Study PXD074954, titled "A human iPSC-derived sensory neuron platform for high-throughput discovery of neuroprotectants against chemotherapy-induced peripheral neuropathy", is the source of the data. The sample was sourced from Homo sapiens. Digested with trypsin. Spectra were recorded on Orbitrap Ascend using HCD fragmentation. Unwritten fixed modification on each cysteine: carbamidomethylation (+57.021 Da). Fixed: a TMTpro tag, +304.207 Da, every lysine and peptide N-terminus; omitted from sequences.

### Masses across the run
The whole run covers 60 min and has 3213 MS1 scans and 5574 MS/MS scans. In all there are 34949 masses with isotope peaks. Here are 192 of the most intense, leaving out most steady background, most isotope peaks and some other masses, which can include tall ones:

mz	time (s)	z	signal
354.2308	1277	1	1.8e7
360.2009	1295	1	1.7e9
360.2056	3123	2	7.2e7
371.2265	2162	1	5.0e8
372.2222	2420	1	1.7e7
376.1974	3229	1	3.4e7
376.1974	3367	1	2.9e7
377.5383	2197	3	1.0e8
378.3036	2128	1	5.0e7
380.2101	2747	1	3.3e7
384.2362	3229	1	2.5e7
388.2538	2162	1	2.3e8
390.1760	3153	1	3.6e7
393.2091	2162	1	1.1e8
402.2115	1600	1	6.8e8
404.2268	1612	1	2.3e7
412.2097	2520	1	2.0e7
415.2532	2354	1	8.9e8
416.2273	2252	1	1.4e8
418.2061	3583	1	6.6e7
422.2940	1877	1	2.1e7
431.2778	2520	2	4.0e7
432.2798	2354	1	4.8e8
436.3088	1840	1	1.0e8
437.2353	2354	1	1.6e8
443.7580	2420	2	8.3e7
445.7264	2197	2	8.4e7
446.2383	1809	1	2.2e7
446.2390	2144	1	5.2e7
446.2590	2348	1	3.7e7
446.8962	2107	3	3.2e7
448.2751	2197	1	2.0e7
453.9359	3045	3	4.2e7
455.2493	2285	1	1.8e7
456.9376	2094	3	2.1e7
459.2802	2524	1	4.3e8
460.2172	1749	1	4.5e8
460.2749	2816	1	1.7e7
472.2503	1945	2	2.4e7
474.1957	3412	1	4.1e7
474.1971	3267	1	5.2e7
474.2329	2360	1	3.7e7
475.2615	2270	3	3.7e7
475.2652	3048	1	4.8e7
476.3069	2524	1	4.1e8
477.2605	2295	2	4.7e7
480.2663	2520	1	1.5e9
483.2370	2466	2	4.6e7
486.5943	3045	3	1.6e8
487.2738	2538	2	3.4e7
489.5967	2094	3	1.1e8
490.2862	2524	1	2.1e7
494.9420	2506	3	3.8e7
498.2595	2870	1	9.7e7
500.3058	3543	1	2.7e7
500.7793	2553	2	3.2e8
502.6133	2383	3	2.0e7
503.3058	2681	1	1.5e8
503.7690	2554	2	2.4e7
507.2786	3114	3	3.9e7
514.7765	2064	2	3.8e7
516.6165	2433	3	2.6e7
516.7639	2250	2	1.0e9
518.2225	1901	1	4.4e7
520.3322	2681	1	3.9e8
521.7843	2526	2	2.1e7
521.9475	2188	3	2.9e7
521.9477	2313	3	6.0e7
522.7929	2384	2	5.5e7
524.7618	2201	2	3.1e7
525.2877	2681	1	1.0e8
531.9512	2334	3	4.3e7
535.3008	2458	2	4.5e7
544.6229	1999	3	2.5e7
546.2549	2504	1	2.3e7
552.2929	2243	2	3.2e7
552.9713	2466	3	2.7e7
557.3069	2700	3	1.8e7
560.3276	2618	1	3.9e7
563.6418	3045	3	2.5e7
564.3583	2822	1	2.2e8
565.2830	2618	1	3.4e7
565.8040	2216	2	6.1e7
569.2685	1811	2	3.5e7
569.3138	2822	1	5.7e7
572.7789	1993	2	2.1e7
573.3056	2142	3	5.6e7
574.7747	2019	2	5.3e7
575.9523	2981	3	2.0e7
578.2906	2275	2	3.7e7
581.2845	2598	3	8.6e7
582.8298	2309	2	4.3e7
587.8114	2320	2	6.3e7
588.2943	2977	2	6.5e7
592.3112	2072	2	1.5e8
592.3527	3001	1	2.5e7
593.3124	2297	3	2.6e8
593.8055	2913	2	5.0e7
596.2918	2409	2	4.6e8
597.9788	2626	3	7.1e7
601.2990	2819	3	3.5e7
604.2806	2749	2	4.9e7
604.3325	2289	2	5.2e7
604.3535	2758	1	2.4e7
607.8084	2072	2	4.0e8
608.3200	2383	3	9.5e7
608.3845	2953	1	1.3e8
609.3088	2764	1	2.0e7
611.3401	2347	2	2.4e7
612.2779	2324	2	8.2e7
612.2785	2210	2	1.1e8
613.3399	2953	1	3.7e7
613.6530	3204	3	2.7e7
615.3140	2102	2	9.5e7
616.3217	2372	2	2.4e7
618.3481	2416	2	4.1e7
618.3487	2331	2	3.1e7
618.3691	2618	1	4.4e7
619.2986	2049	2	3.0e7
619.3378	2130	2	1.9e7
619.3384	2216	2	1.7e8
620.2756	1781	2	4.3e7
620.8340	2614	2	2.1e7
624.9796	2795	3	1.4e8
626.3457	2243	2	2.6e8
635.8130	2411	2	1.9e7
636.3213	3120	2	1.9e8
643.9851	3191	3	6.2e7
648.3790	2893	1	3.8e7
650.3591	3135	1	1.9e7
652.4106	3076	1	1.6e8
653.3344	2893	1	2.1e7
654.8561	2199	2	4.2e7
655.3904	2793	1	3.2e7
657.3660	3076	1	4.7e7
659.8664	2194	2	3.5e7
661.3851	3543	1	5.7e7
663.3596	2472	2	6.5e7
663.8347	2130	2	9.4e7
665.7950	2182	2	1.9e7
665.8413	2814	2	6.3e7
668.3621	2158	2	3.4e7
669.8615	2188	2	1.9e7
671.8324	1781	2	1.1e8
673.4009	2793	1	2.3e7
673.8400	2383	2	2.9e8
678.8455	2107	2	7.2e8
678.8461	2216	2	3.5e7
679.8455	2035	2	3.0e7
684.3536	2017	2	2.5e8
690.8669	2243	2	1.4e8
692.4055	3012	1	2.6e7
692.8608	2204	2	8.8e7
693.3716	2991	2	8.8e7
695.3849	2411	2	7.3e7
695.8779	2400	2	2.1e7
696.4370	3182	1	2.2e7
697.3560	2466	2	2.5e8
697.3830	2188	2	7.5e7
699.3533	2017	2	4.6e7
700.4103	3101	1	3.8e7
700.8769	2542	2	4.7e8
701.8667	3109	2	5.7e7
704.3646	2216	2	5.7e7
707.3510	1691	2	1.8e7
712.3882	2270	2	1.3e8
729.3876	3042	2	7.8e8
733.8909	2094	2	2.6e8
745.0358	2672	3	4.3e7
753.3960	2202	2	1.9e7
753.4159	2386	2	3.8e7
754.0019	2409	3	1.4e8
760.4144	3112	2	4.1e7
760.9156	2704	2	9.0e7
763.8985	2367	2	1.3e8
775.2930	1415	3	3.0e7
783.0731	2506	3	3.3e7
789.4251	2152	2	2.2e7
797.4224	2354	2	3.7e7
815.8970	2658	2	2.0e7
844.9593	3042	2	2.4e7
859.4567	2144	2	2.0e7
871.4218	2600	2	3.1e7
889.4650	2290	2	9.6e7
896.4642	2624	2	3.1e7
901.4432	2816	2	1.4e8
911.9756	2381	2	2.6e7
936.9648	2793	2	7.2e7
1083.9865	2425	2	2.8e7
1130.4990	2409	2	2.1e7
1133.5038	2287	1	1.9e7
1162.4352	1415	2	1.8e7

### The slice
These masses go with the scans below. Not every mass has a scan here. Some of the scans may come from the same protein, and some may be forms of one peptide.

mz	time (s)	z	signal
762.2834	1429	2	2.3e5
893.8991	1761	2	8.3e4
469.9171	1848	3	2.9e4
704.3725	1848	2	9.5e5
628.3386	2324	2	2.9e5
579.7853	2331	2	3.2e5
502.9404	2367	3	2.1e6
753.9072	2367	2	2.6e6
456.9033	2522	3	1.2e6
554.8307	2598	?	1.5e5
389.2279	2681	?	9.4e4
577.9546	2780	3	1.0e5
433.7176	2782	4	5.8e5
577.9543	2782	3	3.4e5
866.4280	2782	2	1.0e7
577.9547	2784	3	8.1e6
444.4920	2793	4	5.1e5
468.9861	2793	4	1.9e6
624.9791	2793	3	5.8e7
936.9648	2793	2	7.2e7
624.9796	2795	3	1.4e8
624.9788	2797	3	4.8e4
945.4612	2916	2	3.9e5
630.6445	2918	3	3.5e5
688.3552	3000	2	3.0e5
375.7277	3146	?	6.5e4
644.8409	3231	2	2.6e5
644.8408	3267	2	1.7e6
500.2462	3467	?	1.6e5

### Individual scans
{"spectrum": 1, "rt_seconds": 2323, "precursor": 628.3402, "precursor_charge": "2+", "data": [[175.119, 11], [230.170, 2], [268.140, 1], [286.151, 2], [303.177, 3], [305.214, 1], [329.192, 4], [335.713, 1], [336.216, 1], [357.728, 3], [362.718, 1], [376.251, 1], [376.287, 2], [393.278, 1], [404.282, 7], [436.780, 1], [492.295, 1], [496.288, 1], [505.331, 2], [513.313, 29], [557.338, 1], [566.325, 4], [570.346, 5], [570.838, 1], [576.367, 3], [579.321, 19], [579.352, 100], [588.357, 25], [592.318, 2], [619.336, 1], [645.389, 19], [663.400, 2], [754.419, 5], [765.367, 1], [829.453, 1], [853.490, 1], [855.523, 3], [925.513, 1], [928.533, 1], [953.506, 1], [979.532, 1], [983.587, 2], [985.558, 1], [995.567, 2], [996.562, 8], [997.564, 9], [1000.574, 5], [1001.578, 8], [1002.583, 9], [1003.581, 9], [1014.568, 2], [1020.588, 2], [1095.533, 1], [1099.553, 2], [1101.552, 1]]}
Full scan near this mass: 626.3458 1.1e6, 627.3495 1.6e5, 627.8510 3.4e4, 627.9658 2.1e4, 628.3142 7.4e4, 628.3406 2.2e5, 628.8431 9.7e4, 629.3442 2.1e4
Marked peaks:
mz,ion
175.119,y1
286.151,y2-NH3
303.177,y2
305.214,intact tag
376.287,a1
404.282,b1
496.288,y4-NH3
505.331,b2
513.313,y4
576.367,b3
579.352,parent-H3PO4++
619.336,parent-H2O++
645.389,b4-H3PO4
754.419,y7-H3PO4
855.523,b6-H3PO4
953.506,b6
983.587,b7-H3PO4
Call: VTAS[+79.9663]PLQR
Estimated confidence: firm, 99%
Source protein: Peroxisomal 2,4-dienoyl-CoA reductase [(3E)-enoyl-CoA-producing] (DECR2, Q9NUI1)

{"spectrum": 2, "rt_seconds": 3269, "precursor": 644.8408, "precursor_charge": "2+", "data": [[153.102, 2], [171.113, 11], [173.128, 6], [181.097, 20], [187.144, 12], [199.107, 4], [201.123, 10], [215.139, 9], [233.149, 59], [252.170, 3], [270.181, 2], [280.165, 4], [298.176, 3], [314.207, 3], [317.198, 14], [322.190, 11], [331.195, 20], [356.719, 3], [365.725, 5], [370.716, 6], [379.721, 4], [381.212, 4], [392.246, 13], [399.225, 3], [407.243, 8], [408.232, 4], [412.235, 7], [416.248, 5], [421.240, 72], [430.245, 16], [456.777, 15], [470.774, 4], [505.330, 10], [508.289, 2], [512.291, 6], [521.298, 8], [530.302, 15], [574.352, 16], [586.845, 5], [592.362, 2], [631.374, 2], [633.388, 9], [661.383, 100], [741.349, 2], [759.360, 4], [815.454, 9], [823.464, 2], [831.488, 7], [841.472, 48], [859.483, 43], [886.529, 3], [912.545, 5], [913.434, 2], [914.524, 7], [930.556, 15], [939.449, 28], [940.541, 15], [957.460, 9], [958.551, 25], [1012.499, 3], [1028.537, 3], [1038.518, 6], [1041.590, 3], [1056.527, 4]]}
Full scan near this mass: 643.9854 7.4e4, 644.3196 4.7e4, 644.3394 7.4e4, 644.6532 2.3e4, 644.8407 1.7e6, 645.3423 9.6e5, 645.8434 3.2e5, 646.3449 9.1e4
Marked peaks:
mz,ion
171.113,internal-PT-CO
173.128,internal-LS-CO
181.097,internal-PT-H2O
199.107,internal-PT
201.123,internal-LS
215.139,y2-H2O
233.149,y2
280.165,internal-PTV-H2O
298.176,internal-PTV
314.207,y3-H2O
392.246,b1
399.225,internal-PTVT
505.330,b2
574.352,b3-H2O
592.362,b3
661.383,b4-H3PO4
741.349,b4-H2O
759.360,b4
859.483,b6-H3PO4
939.449,b6-H2O
957.460,b6
958.551,b7-H3PO4
1028.537,a7
1038.518,b7-H2O
1056.527,b7
Call: SLSS[+79.9663]PTVTL
Estimated confidence: good, 95%
Also possible: SLS[+79.9663]SPTVTL [speculative, 5%]
The site of the modification is ambiguous.
Source protein: E3 ubiquitin-protein ligase NEDD4-like (NEDD4L, Q96PU5)

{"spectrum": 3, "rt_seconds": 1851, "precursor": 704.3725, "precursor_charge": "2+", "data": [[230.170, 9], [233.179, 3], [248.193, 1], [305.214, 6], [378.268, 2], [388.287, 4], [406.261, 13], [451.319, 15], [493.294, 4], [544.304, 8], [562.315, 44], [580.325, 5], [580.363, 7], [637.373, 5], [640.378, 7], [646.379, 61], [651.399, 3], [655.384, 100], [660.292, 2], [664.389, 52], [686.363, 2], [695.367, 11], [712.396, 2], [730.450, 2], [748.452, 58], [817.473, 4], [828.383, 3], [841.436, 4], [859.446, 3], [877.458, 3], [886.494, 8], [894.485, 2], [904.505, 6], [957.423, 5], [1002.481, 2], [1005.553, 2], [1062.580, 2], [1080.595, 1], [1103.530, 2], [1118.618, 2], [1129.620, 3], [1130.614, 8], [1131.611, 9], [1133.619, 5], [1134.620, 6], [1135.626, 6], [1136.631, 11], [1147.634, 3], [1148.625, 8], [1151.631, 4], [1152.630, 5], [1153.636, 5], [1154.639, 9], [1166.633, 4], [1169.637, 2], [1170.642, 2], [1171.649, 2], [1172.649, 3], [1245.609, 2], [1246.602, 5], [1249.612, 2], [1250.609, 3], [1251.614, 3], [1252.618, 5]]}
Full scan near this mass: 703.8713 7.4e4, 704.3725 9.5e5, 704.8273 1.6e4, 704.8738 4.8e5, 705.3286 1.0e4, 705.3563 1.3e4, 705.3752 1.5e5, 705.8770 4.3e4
Marked peaks:
mz,ion
305.214,intact tag
378.268,a1
406.261,b1
451.319,y1
493.294,b2
562.315,b3-H3PO4
580.363,y2
651.399,y3
655.384,parent-H3PO4++
660.292,b3
695.367,parent-H2O++
748.452,y4
817.473,y5-H3PO4
828.383,b5
859.446,b6-H3PO4
904.505,y6-H3PO4
957.423,b6
1002.481,y6
Call: TSS[+79.9663]PAEK
Estimated confidence: firm, 99%
Source protein: Synaptosomal-associated protein 47 (SNAP47, Q5SQN1)

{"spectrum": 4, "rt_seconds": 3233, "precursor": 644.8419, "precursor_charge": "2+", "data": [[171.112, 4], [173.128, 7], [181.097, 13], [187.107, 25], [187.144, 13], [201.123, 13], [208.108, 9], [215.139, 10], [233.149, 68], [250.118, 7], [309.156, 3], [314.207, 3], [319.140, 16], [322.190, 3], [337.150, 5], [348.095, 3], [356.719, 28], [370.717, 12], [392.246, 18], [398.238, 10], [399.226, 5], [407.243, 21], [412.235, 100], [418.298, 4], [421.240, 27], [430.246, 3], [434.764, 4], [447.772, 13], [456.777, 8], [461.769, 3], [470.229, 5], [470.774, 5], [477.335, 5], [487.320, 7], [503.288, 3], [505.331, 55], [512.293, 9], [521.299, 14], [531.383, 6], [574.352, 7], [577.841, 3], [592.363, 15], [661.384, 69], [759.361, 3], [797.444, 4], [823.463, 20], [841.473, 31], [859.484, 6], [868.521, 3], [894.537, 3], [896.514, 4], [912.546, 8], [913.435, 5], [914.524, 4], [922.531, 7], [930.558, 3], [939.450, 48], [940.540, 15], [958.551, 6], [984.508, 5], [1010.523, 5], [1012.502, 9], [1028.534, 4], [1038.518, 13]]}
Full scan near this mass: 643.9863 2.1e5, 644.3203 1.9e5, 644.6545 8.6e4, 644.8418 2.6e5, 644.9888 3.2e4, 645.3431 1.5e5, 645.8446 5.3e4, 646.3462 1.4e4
Same precursor as scan 2. Shared peaks include scan 2's b1, b2, b3, b4 and y2.
Marked peaks:
mz,ion
215.139,y2-H2O
233.149,y2
314.207,y3-H2O
392.246,b1
399.226,internal-PTVT
477.335,a2
487.320,b2-H2O
505.331,b2
574.352,b3-H2O
592.363,b3
661.384,b4-H3PO4
759.361,b4
859.484,b6-H3PO4
939.450,b6-H2O
958.551,b7-H3PO4
1038.518,b7-H2O
Call: SLSS[+79.9663]PTVTL
Estimated confidence: firm, 99%
Source protein: E3 ubiquitin-protein ligase NEDD4-like (NEDD4L, Q96PU5)

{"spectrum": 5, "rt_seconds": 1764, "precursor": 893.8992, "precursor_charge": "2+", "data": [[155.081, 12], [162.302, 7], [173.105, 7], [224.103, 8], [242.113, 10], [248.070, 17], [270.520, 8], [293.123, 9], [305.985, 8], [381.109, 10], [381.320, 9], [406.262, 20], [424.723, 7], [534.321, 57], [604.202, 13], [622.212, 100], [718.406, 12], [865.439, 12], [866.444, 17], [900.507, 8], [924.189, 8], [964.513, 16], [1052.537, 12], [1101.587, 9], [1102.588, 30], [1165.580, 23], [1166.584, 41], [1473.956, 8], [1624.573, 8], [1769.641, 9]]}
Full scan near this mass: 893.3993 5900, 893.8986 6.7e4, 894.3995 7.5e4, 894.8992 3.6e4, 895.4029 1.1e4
Marked peaks:
mz,ion
155.081,internal-PG
224.103,internal-PGS-H2O
242.113,internal-PGS
248.070,internal-SC
381.109,y3
406.262,b1
534.321,b2
604.202,y6-H2O
622.212,y6
718.406,b4
865.439,b5
900.507,b6-CH4SO
964.513,b6
1101.587,b8-CH4SO
1165.580,b8
Call: TQPSM[+15.9949]VSNPGSCSD
Estimated confidence: firm, 99%
Source protein: E3 ubiquitin-protein ligase makorin-2 (MKRN2, Q9H000)

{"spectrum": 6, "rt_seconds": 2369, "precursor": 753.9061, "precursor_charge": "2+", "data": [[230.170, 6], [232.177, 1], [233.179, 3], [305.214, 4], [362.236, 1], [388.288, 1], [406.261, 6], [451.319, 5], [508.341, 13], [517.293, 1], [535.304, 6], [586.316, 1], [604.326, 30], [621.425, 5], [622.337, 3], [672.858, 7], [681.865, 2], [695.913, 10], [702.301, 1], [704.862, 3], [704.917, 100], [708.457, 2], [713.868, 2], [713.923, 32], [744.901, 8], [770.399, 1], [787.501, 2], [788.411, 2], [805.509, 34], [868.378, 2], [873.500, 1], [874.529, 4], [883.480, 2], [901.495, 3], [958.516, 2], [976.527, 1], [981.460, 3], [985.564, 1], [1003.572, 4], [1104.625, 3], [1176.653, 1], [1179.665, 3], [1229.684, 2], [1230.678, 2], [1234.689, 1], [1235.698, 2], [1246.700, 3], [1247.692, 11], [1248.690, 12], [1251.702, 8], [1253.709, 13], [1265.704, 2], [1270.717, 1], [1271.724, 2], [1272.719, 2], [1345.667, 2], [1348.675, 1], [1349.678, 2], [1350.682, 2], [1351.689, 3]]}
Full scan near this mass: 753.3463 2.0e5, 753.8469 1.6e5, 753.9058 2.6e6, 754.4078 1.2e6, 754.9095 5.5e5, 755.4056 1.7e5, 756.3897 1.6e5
Marked peaks:
mz,ion
305.214,intact tag
406.261,b1
451.319,y1
508.341,y2
517.293,b2-H2O
535.304,b2
604.326,b3-H3PO4
621.425,y3
702.301,b3
704.917,parent-H3PO4++
708.457,y4
744.901,parent-H2O++
787.501,y5-H2O
788.411,b5-H3PO4
805.509,y5
868.378,b5-H2O
874.529,y6-H3PO4
901.495,b6-H3PO4
958.516,b7-H3PO4
981.460,b6-H2O
1003.572,y7-H3PO4
Call: TES[+79.9663]PSLGK
Estimated confidence: firm, 99%
Source protein: G protein-regulated inducer of neurite outgrowth 1 (GPRIN1, Q7Z2K8)

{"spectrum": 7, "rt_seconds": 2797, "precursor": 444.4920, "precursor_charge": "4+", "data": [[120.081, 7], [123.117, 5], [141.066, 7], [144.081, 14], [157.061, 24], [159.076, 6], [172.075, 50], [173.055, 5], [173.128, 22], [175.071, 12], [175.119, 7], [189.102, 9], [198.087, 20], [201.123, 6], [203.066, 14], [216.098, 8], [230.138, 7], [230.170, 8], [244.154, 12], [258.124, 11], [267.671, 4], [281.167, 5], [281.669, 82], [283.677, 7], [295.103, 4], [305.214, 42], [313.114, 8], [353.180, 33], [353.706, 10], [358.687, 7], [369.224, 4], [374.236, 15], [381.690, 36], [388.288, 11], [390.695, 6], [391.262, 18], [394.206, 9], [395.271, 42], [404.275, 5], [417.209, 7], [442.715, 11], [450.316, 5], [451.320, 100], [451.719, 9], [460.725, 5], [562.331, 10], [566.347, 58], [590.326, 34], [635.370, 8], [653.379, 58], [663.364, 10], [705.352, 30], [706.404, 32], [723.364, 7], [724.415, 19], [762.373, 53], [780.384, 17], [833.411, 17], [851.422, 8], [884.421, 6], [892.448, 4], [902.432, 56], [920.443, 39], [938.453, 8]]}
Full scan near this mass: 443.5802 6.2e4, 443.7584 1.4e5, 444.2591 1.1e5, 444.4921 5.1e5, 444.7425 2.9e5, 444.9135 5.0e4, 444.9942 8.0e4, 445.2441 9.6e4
Marked peaks:
mz,ion
120.081,F immonium
141.066,internal-AS-H2O
159.076,internal-AS
173.055,internal-DG
173.128,internal-SL-CO
175.071,internal-SD-CO
198.087,internal-GAS-H2O
201.123,internal-SL
203.066,internal-SD
216.098,internal-GAS
283.677,y2++
305.214,intact tag
353.706,y4-H2O++
374.236,b1
451.320,y1
566.347,y2
590.326,b3-H2O
635.370,y3-H2O
653.379,y3
705.352,b4-H2O
706.404,y4-H2O
723.364,b4
724.415,y4
762.373,b5-H2O
780.384,b5
833.411,b6-H2O
851.422,b6
920.443,b7-H2O
938.453,b7
Call: S[-18.0106]SFDGASLASDK
Estimated confidence: fair, 80%
Also possible: SS[-18.0106]FDGASLASDK [speculative, 10%]
The site of the modification is ambiguous.
Source protein: GRAM domain-containing protein 2B (GRAMD2B, Q96HH9)

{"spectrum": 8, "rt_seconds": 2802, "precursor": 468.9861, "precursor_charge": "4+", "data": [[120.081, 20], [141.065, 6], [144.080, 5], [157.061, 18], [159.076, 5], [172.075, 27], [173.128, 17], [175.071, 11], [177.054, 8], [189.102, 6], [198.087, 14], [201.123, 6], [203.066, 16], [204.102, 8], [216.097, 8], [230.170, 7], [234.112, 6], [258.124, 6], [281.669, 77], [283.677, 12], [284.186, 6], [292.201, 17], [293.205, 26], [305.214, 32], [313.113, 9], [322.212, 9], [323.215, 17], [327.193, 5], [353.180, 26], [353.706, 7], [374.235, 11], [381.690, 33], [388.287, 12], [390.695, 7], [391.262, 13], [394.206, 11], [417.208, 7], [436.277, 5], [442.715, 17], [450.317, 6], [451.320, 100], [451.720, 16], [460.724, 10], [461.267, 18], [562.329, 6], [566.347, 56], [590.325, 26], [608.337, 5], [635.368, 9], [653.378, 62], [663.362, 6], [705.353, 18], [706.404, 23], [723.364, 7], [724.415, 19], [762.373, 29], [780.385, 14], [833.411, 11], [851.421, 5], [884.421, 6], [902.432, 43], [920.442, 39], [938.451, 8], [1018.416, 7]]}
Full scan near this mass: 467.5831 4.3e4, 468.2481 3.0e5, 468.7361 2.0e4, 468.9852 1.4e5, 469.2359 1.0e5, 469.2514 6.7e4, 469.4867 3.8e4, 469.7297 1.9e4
Marked peaks:
mz,ion
120.081,F immonium
198.087,internal-GAS-H2O
216.097,internal-GAS
283.677,y2++
305.214,intact tag
327.193,y3++
353.706,y4-H2O++
451.320,y1
461.267,b2-H3PO4
566.347,y2
608.337,b3-H3PO4
635.368,y3-H2O
653.378,y3
706.404,y4-H2O
723.364,b4-H3PO4
724.415,y4
780.385,b5-H3PO4
851.421,b6-H3PO4
938.451,b7-H3PO4
1018.416,b7-H2O
Call: S[+79.9663]SFDGASLASDK
Estimated confidence: fair, 75%
Also possible: SS[+79.9663]FDGASLASDK [speculative, 20%]
The site of the modification is ambiguous.
Source protein: GRAM domain-containing protein 2B (GRAMD2B, Q96HH9)

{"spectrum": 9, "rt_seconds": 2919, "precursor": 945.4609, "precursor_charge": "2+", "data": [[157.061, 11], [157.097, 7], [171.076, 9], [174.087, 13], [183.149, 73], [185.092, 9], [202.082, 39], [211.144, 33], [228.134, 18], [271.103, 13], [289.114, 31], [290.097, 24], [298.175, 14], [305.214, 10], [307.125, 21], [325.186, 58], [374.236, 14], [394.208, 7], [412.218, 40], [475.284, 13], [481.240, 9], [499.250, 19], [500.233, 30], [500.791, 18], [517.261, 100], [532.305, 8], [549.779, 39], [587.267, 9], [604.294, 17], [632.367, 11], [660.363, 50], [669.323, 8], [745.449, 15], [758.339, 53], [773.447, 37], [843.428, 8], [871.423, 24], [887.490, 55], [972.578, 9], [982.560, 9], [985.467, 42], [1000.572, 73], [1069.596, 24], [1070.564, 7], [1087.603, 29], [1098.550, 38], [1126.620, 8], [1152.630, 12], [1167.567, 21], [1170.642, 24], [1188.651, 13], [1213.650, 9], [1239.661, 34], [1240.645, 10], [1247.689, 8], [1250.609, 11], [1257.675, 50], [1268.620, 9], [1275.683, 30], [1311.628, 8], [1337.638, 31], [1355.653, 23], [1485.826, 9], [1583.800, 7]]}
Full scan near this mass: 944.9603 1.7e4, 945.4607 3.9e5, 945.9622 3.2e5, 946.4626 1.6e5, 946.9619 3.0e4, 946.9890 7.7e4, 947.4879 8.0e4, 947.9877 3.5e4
Marked peaks:
mz,ion
157.097,internal-SP-CO
174.087,internal-NS-CO
183.149,internal-PI-CO
185.092,internal-SP
202.082,internal-NS
211.144,internal-PI
228.134,internal-LN
289.114,y3-H2O
290.097,y3-NH3
298.175,internal-SPI
305.214,intact tag
307.125,y3
325.186,internal-PIN
412.218,internal-SPIN
475.284,b2-H3PO4
499.250,y5-H2O
500.233,y5-NH3
517.261,y5
532.305,b3-H3PO4
587.267,y6-NH3
604.294,y6
660.363,b4-H3PO4
758.339,b4
773.447,b5-H3PO4
843.428,a5
871.423,b5
887.490,b6-H3PO4
985.467,b6
1000.572,b7-H3PO4
1087.603,b8-H3PO4
1098.550,b7
1167.567,b8-H2O
1188.651,b9-H3PO4
1268.620,b9-H2O
1275.683,b10-H3PO4
1355.653,b10-H2O
1485.826,b12-H3PO4
1583.800,b12
Call: S[+79.9663]TGQLNLSTSPINSS
Estimated confidence: good, 85%
Also possible: ST[+79.9663]GQLNLSTSPINSS [speculative, 15%]
The site of the modification is ambiguous.
Source protein: Protein furry homolog-like (FRYL, O94915)

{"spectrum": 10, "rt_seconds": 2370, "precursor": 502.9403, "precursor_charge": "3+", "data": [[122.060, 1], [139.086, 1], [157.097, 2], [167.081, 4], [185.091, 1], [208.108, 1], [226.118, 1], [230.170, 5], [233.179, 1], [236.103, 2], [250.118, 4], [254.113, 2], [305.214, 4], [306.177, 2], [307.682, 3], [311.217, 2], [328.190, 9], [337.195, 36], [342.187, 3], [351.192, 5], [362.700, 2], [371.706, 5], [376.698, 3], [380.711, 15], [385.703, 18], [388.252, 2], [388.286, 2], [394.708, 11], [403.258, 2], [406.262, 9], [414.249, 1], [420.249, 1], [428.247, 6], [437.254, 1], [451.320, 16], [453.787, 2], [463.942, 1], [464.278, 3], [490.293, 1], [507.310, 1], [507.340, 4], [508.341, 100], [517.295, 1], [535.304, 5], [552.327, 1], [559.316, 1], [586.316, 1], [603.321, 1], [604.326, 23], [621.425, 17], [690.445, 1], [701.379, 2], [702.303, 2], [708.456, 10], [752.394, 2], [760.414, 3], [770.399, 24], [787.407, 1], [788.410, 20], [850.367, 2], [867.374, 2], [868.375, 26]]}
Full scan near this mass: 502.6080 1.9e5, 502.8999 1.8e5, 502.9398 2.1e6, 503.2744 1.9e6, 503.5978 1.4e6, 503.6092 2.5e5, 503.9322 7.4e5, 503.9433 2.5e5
Same neutral mass as scan 6, in a different charge state and at about the same time. The peaks in common include scan 6's b1, b2, b3, y1, y2, y3 and y4.
Marked peaks:
mz,ion
157.097,internal-PS-CO
167.081,internal-PS-H2O
185.091,internal-PS
305.214,intact tag
311.217,y3++
403.258,y5++
406.262,b1
451.320,y1
507.310,a2
508.341,y2
517.295,b2-H2O
535.304,b2
604.326,b3-H3PO4
621.425,y3
690.445,y4-H2O
701.379,b4-H3PO4
702.303,b3
708.456,y4
788.410,b5-H3PO4
868.375,b5-H2O
Call: TES[+79.9663]PSLGK
Estimated confidence: firm, 99%
Source protein: G protein-regulated inducer of neurite outgrowth 1 (GPRIN1, Q7Z2K8)

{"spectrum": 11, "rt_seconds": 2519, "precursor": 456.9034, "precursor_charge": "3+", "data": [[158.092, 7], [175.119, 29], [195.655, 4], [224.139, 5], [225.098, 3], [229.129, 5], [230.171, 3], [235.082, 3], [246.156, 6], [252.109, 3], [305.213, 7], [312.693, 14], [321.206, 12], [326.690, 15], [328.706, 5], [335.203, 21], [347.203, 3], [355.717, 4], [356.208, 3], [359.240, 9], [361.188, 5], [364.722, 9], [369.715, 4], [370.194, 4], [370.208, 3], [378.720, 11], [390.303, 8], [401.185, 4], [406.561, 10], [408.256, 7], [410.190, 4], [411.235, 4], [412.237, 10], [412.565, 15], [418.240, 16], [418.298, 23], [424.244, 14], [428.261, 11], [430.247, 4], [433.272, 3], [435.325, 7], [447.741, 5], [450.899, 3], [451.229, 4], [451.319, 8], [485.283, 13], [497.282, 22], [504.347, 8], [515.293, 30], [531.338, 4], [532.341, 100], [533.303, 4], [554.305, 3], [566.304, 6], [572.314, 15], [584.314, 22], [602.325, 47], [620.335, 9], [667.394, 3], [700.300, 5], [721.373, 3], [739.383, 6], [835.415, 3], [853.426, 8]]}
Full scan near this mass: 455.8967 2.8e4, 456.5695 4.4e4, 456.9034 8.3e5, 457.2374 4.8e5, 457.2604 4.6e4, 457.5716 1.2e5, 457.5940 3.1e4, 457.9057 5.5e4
Marked peaks:
mz,ion
158.092,y1-NH3
175.119,y1
225.098,internal-HS
229.129,y2-NH3
246.156,y2
252.109,internal-NH
305.213,intact tag
326.690,b3-NH3++
335.203,b3++
359.240,y3
369.715,b4-H2O++
370.194,y7-H3PO4++
370.208,b4-NH3++
378.720,b4++
390.303,a1
418.298,b1
424.244,parent-H3PO4+++
428.261,y4-H3PO4
450.899,parent-H2O+++
451.229,parent-NH3+++
504.347,a2
515.293,y5-H3PO4
532.341,b2
602.325,y6-H3PO4
700.300,y6
739.383,y7-H3PO4
853.426,y8-H3PO4
Call: INHSSS[+79.9663]LAR
Estimated confidence: fair, 75%
Also possible: INHS[+79.9663]SSLAR [speculative, 15%]; INHSS[+79.9663]SLAR [speculative, 10%]
The site of the modification is ambiguous.
Source protein: Protein furry homolog-like (FRYL, O94915)

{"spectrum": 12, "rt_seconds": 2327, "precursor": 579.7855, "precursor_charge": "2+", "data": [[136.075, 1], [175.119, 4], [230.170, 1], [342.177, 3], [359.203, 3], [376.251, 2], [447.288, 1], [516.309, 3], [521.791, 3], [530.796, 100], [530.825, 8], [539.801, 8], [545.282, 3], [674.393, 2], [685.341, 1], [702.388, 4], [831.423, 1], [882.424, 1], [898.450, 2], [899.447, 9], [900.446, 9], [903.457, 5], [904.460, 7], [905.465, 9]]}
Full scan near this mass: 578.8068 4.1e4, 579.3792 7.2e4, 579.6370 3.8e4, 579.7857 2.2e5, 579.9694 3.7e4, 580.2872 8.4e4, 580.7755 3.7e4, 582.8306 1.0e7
Marked peaks:
mz,ion
175.119,y1
342.177,y3-NH3
359.203,y3
376.251,b1
447.288,b2
516.309,b3-H3PO4
530.796,parent-H3PO4++
545.282,y4
685.341,y6-H3PO4
702.388,b4-H3PO4
Call: AAS[+79.9663]WPSR
Estimated confidence: firm, 99%
Source protein: Copper-transporting ATPase 2 (ATP7B, P35670)

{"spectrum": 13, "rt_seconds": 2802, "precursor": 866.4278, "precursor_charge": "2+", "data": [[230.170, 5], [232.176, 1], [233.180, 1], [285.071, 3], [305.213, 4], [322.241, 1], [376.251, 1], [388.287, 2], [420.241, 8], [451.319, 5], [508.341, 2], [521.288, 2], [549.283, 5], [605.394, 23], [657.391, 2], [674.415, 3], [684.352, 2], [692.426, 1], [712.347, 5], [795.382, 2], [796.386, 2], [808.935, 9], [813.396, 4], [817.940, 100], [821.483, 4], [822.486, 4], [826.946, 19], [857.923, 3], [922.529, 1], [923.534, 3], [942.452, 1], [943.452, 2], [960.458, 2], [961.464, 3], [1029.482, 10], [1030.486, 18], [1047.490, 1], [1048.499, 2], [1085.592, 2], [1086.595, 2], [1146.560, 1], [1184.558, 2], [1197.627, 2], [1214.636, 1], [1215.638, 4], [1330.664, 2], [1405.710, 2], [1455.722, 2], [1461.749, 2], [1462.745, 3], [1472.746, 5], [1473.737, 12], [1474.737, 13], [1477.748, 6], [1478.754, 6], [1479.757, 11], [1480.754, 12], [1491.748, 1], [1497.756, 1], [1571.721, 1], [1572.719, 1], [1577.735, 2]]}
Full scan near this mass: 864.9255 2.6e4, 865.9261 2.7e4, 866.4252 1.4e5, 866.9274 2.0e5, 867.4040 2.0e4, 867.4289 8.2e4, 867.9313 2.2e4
Marked peaks:
mz,ion
305.213,intact tag
420.241,b1
451.319,y1
508.341,y2
521.288,a2
549.283,b2
605.394,y3
674.415,y4-H3PO4
684.352,a3
712.347,b3
795.382,b4-H2O
813.396,b4
821.483,y5-H3PO4
822.486,y5-H3PO4 13C
922.529,y6-H3PO4
942.452,b5-H2O
960.458,b5
1029.482,b6-H3PO4
1085.592,y7-H3PO4
1214.636,y8-H3PO4
Call: DEYTFS[+79.9663]PGK
Estimated confidence: firm, 99%
Source protein: DNA topoisomerase 2-beta (TOP2B, Q02880)

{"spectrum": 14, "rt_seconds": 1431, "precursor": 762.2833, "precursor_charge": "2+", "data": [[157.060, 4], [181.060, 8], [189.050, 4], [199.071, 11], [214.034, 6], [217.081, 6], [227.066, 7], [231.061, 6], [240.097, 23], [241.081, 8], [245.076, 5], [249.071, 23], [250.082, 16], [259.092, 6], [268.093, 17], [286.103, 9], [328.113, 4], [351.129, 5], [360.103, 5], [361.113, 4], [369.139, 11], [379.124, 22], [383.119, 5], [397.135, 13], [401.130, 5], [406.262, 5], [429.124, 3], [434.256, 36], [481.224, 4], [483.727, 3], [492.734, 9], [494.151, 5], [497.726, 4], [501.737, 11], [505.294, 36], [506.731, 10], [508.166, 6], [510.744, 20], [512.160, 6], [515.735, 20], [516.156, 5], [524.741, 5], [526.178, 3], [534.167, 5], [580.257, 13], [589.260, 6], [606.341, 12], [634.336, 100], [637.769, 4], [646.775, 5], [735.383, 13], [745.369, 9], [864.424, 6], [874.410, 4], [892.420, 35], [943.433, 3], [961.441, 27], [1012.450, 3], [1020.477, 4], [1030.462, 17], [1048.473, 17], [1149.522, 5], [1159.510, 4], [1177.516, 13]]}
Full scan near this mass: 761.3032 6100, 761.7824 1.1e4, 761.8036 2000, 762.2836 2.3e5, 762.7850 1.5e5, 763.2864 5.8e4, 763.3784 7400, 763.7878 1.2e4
Marked peaks:
mz,ion
199.071,internal-SE-H2O
217.081,internal-SE
227.066,internal-ED-H2O
231.061,y2-H2O
241.081,internal-EE-H2O
245.076,internal-ED
249.071,y2
259.092,internal-EE
360.103,y3-H2O
406.262,a1
434.256,b1
505.294,b2
534.167,y5-H3PO4
606.341,a3
634.336,b3
745.369,b4-H2O
864.424,a5
874.410,b5-H2O
892.420,b5
961.441,b6-H3PO4
1048.473,b7-H3PO4
1177.516,b8-H3PO4
Call: EAEEES[+79.9663]SEDD
Estimated confidence: good, 95%
Source protein: Translation initiation factor eIF2B subunit epsilon (EIF2B5, Q13144)

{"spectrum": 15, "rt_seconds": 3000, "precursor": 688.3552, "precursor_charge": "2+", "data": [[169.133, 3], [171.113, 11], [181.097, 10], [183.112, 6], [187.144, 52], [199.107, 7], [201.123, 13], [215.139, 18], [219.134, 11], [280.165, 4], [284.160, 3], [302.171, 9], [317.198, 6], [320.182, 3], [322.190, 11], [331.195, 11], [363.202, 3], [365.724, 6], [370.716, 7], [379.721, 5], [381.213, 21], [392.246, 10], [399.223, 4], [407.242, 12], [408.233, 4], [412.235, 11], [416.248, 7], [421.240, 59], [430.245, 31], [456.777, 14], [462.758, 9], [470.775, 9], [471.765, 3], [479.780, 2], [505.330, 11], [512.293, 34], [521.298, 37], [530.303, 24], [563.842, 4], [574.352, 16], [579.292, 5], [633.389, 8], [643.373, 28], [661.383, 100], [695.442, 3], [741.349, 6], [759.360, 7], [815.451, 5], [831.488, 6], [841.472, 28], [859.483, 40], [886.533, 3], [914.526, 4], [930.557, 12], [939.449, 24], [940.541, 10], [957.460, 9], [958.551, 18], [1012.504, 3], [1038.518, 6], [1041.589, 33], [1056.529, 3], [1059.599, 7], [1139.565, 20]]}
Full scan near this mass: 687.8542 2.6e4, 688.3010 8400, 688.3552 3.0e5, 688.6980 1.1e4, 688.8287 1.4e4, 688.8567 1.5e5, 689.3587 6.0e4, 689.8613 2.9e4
Relative to scan 4, the neutral mass is about 87.03 Da heavier. Recurring here: that scan's b1, b2 and b4. Shifted by that mass: that scan's y2 to 320.182 (y3 here).
Marked peaks:
mz,ion
201.123,y2-H2O
219.134,y2
302.171,y3-H2O
320.182,y3
392.246,b1
399.223,internal-PTVT
505.330,b2
574.352,b3-H3PO4
661.383,b4-H3PO4
741.349,b4-H2O
759.360,b4
859.483,b6-H3PO4
939.449,b6-H2O
957.460,b6
958.551,b7-H3PO4
1038.518,b7-H2O
1056.529,b7
1059.599,b8-H3PO4
1139.565,b8-H2O
Call: SLS[+79.9663]SPTVTLS
Estimated confidence: fair, 80%
Also possible: SLSS[+79.9663]PTVTLS [speculative, 20%]
The site of the modification is ambiguous.
Source protein: E3 ubiquitin-protein ligase NEDD4-like (NEDD4L, Q96PU5)

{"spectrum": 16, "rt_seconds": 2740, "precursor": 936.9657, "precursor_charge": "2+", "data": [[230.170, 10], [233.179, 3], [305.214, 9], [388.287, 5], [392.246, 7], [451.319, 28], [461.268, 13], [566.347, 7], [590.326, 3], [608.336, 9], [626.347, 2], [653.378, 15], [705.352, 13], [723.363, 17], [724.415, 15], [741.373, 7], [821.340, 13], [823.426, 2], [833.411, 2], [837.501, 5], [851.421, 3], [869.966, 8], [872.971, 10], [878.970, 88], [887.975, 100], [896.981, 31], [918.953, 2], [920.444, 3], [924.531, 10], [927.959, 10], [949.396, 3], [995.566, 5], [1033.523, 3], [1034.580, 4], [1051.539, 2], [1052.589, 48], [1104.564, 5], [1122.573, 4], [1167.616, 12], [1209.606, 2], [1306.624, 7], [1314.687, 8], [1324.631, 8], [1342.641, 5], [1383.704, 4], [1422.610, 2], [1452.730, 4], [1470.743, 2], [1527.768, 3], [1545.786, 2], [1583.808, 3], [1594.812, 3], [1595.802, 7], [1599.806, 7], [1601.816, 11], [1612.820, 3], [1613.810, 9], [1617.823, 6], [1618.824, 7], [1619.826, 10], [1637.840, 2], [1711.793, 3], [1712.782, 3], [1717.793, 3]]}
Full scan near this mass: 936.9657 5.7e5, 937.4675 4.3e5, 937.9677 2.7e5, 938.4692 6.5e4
Marked peaks:
mz,ion
305.214,intact tag
392.246,b1
451.319,y1
461.268,b2-H3PO4
566.347,y2
608.336,b3-H3PO4
653.378,y3
723.363,b4-H3PO4
724.415,y4
821.340,b4
837.501,y5
851.421,b6-H3PO4
887.975,parent-H3PO4++
924.531,y6
927.959,parent-H2O++
949.396,b6
995.566,y7
1034.580,y8-H2O
1051.539,b8-H3PO4
1052.589,y8
1122.573,b9-H3PO4
1167.616,y9
1209.606,b10-H3PO4
1314.687,y10
1324.631,b11-H3PO4
1383.704,y11-H3PO4
1422.610,b11
Call: SS[+79.9663]FDGASLASDK
Estimated confidence: firm, 99%
Source protein: GRAM domain-containing protein 2B (GRAMD2B, Q96HH9)

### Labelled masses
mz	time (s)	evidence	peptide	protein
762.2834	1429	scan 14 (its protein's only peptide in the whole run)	EAEEES[+79.9663]SEDD	EIF2B5 (rests on one peptide)
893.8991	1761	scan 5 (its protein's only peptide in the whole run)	TQPSM[+15.9949]VSNPGSCSD	MKRN2 (rests on one peptide)
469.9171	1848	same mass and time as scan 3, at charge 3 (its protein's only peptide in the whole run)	TSS[+79.9663]PAEK	SNAP47 (rests on one peptide)
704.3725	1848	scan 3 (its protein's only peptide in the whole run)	TSS[+79.9663]PAEK	SNAP47 (rests on one peptide)
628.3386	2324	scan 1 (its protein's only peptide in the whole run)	VTAS[+79.9663]PLQR	DECR2 (rests on one peptide)
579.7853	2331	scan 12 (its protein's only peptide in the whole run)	AAS[+79.9663]WPSR	ATP7B (rests on one peptide)
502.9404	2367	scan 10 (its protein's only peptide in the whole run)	TES[+79.9663]PSLGK	GPRIN1 (rests on one peptide)
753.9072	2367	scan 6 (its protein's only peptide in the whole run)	TES[+79.9663]PSLGK	GPRIN1 (rests on one peptide)
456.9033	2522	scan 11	INHSSS[+79.9663]LAR (site uncertain)	FRYL
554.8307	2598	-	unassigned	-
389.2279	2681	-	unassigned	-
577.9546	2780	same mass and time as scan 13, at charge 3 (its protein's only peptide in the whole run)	DEYTFS[+79.9663]PGK	TOP2B (rests on one peptide)
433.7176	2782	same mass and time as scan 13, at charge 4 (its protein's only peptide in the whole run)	DEYTFS[+79.9663]PGK	TOP2B (rests on one peptide)
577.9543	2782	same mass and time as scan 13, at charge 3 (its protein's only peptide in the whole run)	DEYTFS[+79.9663]PGK	TOP2B (rests on one peptide)
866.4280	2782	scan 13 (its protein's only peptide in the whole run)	DEYTFS[+79.9663]PGK	TOP2B (rests on one peptide)
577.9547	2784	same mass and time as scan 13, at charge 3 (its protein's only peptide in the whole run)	DEYTFS[+79.9663]PGK	TOP2B (rests on one peptide)
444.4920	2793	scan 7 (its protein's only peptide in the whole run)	S[-18.0106]SFDGASLASDK (site uncertain)	GRAMD2B (rests on one peptide)
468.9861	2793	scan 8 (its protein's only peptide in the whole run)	S[+79.9663]SFDGASLASDK (site uncertain)	GRAMD2B (rests on one peptide)
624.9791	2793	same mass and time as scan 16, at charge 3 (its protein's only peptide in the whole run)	SS[+79.9663]FDGASLASDK	GRAMD2B (rests on one peptide)
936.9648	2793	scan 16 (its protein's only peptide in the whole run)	SS[+79.9663]FDGASLASDK	GRAMD2B (rests on one peptide)
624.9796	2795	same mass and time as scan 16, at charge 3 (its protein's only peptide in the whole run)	SS[+79.9663]FDGASLASDK	GRAMD2B (rests on one peptide)
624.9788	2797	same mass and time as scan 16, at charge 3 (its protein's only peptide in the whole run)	SS[+79.9663]FDGASLASDK	GRAMD2B (rests on one peptide)
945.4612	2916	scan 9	S[+79.9663]TGQLNLSTSPINSS (site uncertain)	FRYL
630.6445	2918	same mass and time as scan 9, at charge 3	S[+79.9663]TGQLNLSTSPINSS (site uncertain)	FRYL
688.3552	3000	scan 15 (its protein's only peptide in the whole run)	SLS[+79.9663]SPTVTLS (site uncertain)	NEDD4L (rests on one peptide)
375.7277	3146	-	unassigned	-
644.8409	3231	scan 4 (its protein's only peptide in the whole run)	SLSS[+79.9663]PTVTL	NEDD4L (rests on one peptide)
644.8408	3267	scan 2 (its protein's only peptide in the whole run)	SLSS[+79.9663]PTVTL (site uncertain)	NEDD4L (rests on one peptide)
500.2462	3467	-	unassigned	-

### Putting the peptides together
- Scans 2, 4 and 15: 2 peptides of E3 ubiquitin-protein ligase NEDD4-like (NEDD4L, Q96PU5). These scans cover residues 446-455 of its 975 residues.
- Scans 9 and 11: 2 peptides of Protein furry homolog-like (FRYL, O94915). These scans cover residues 1914-1928 and 1967-1975 of its 3013 residues.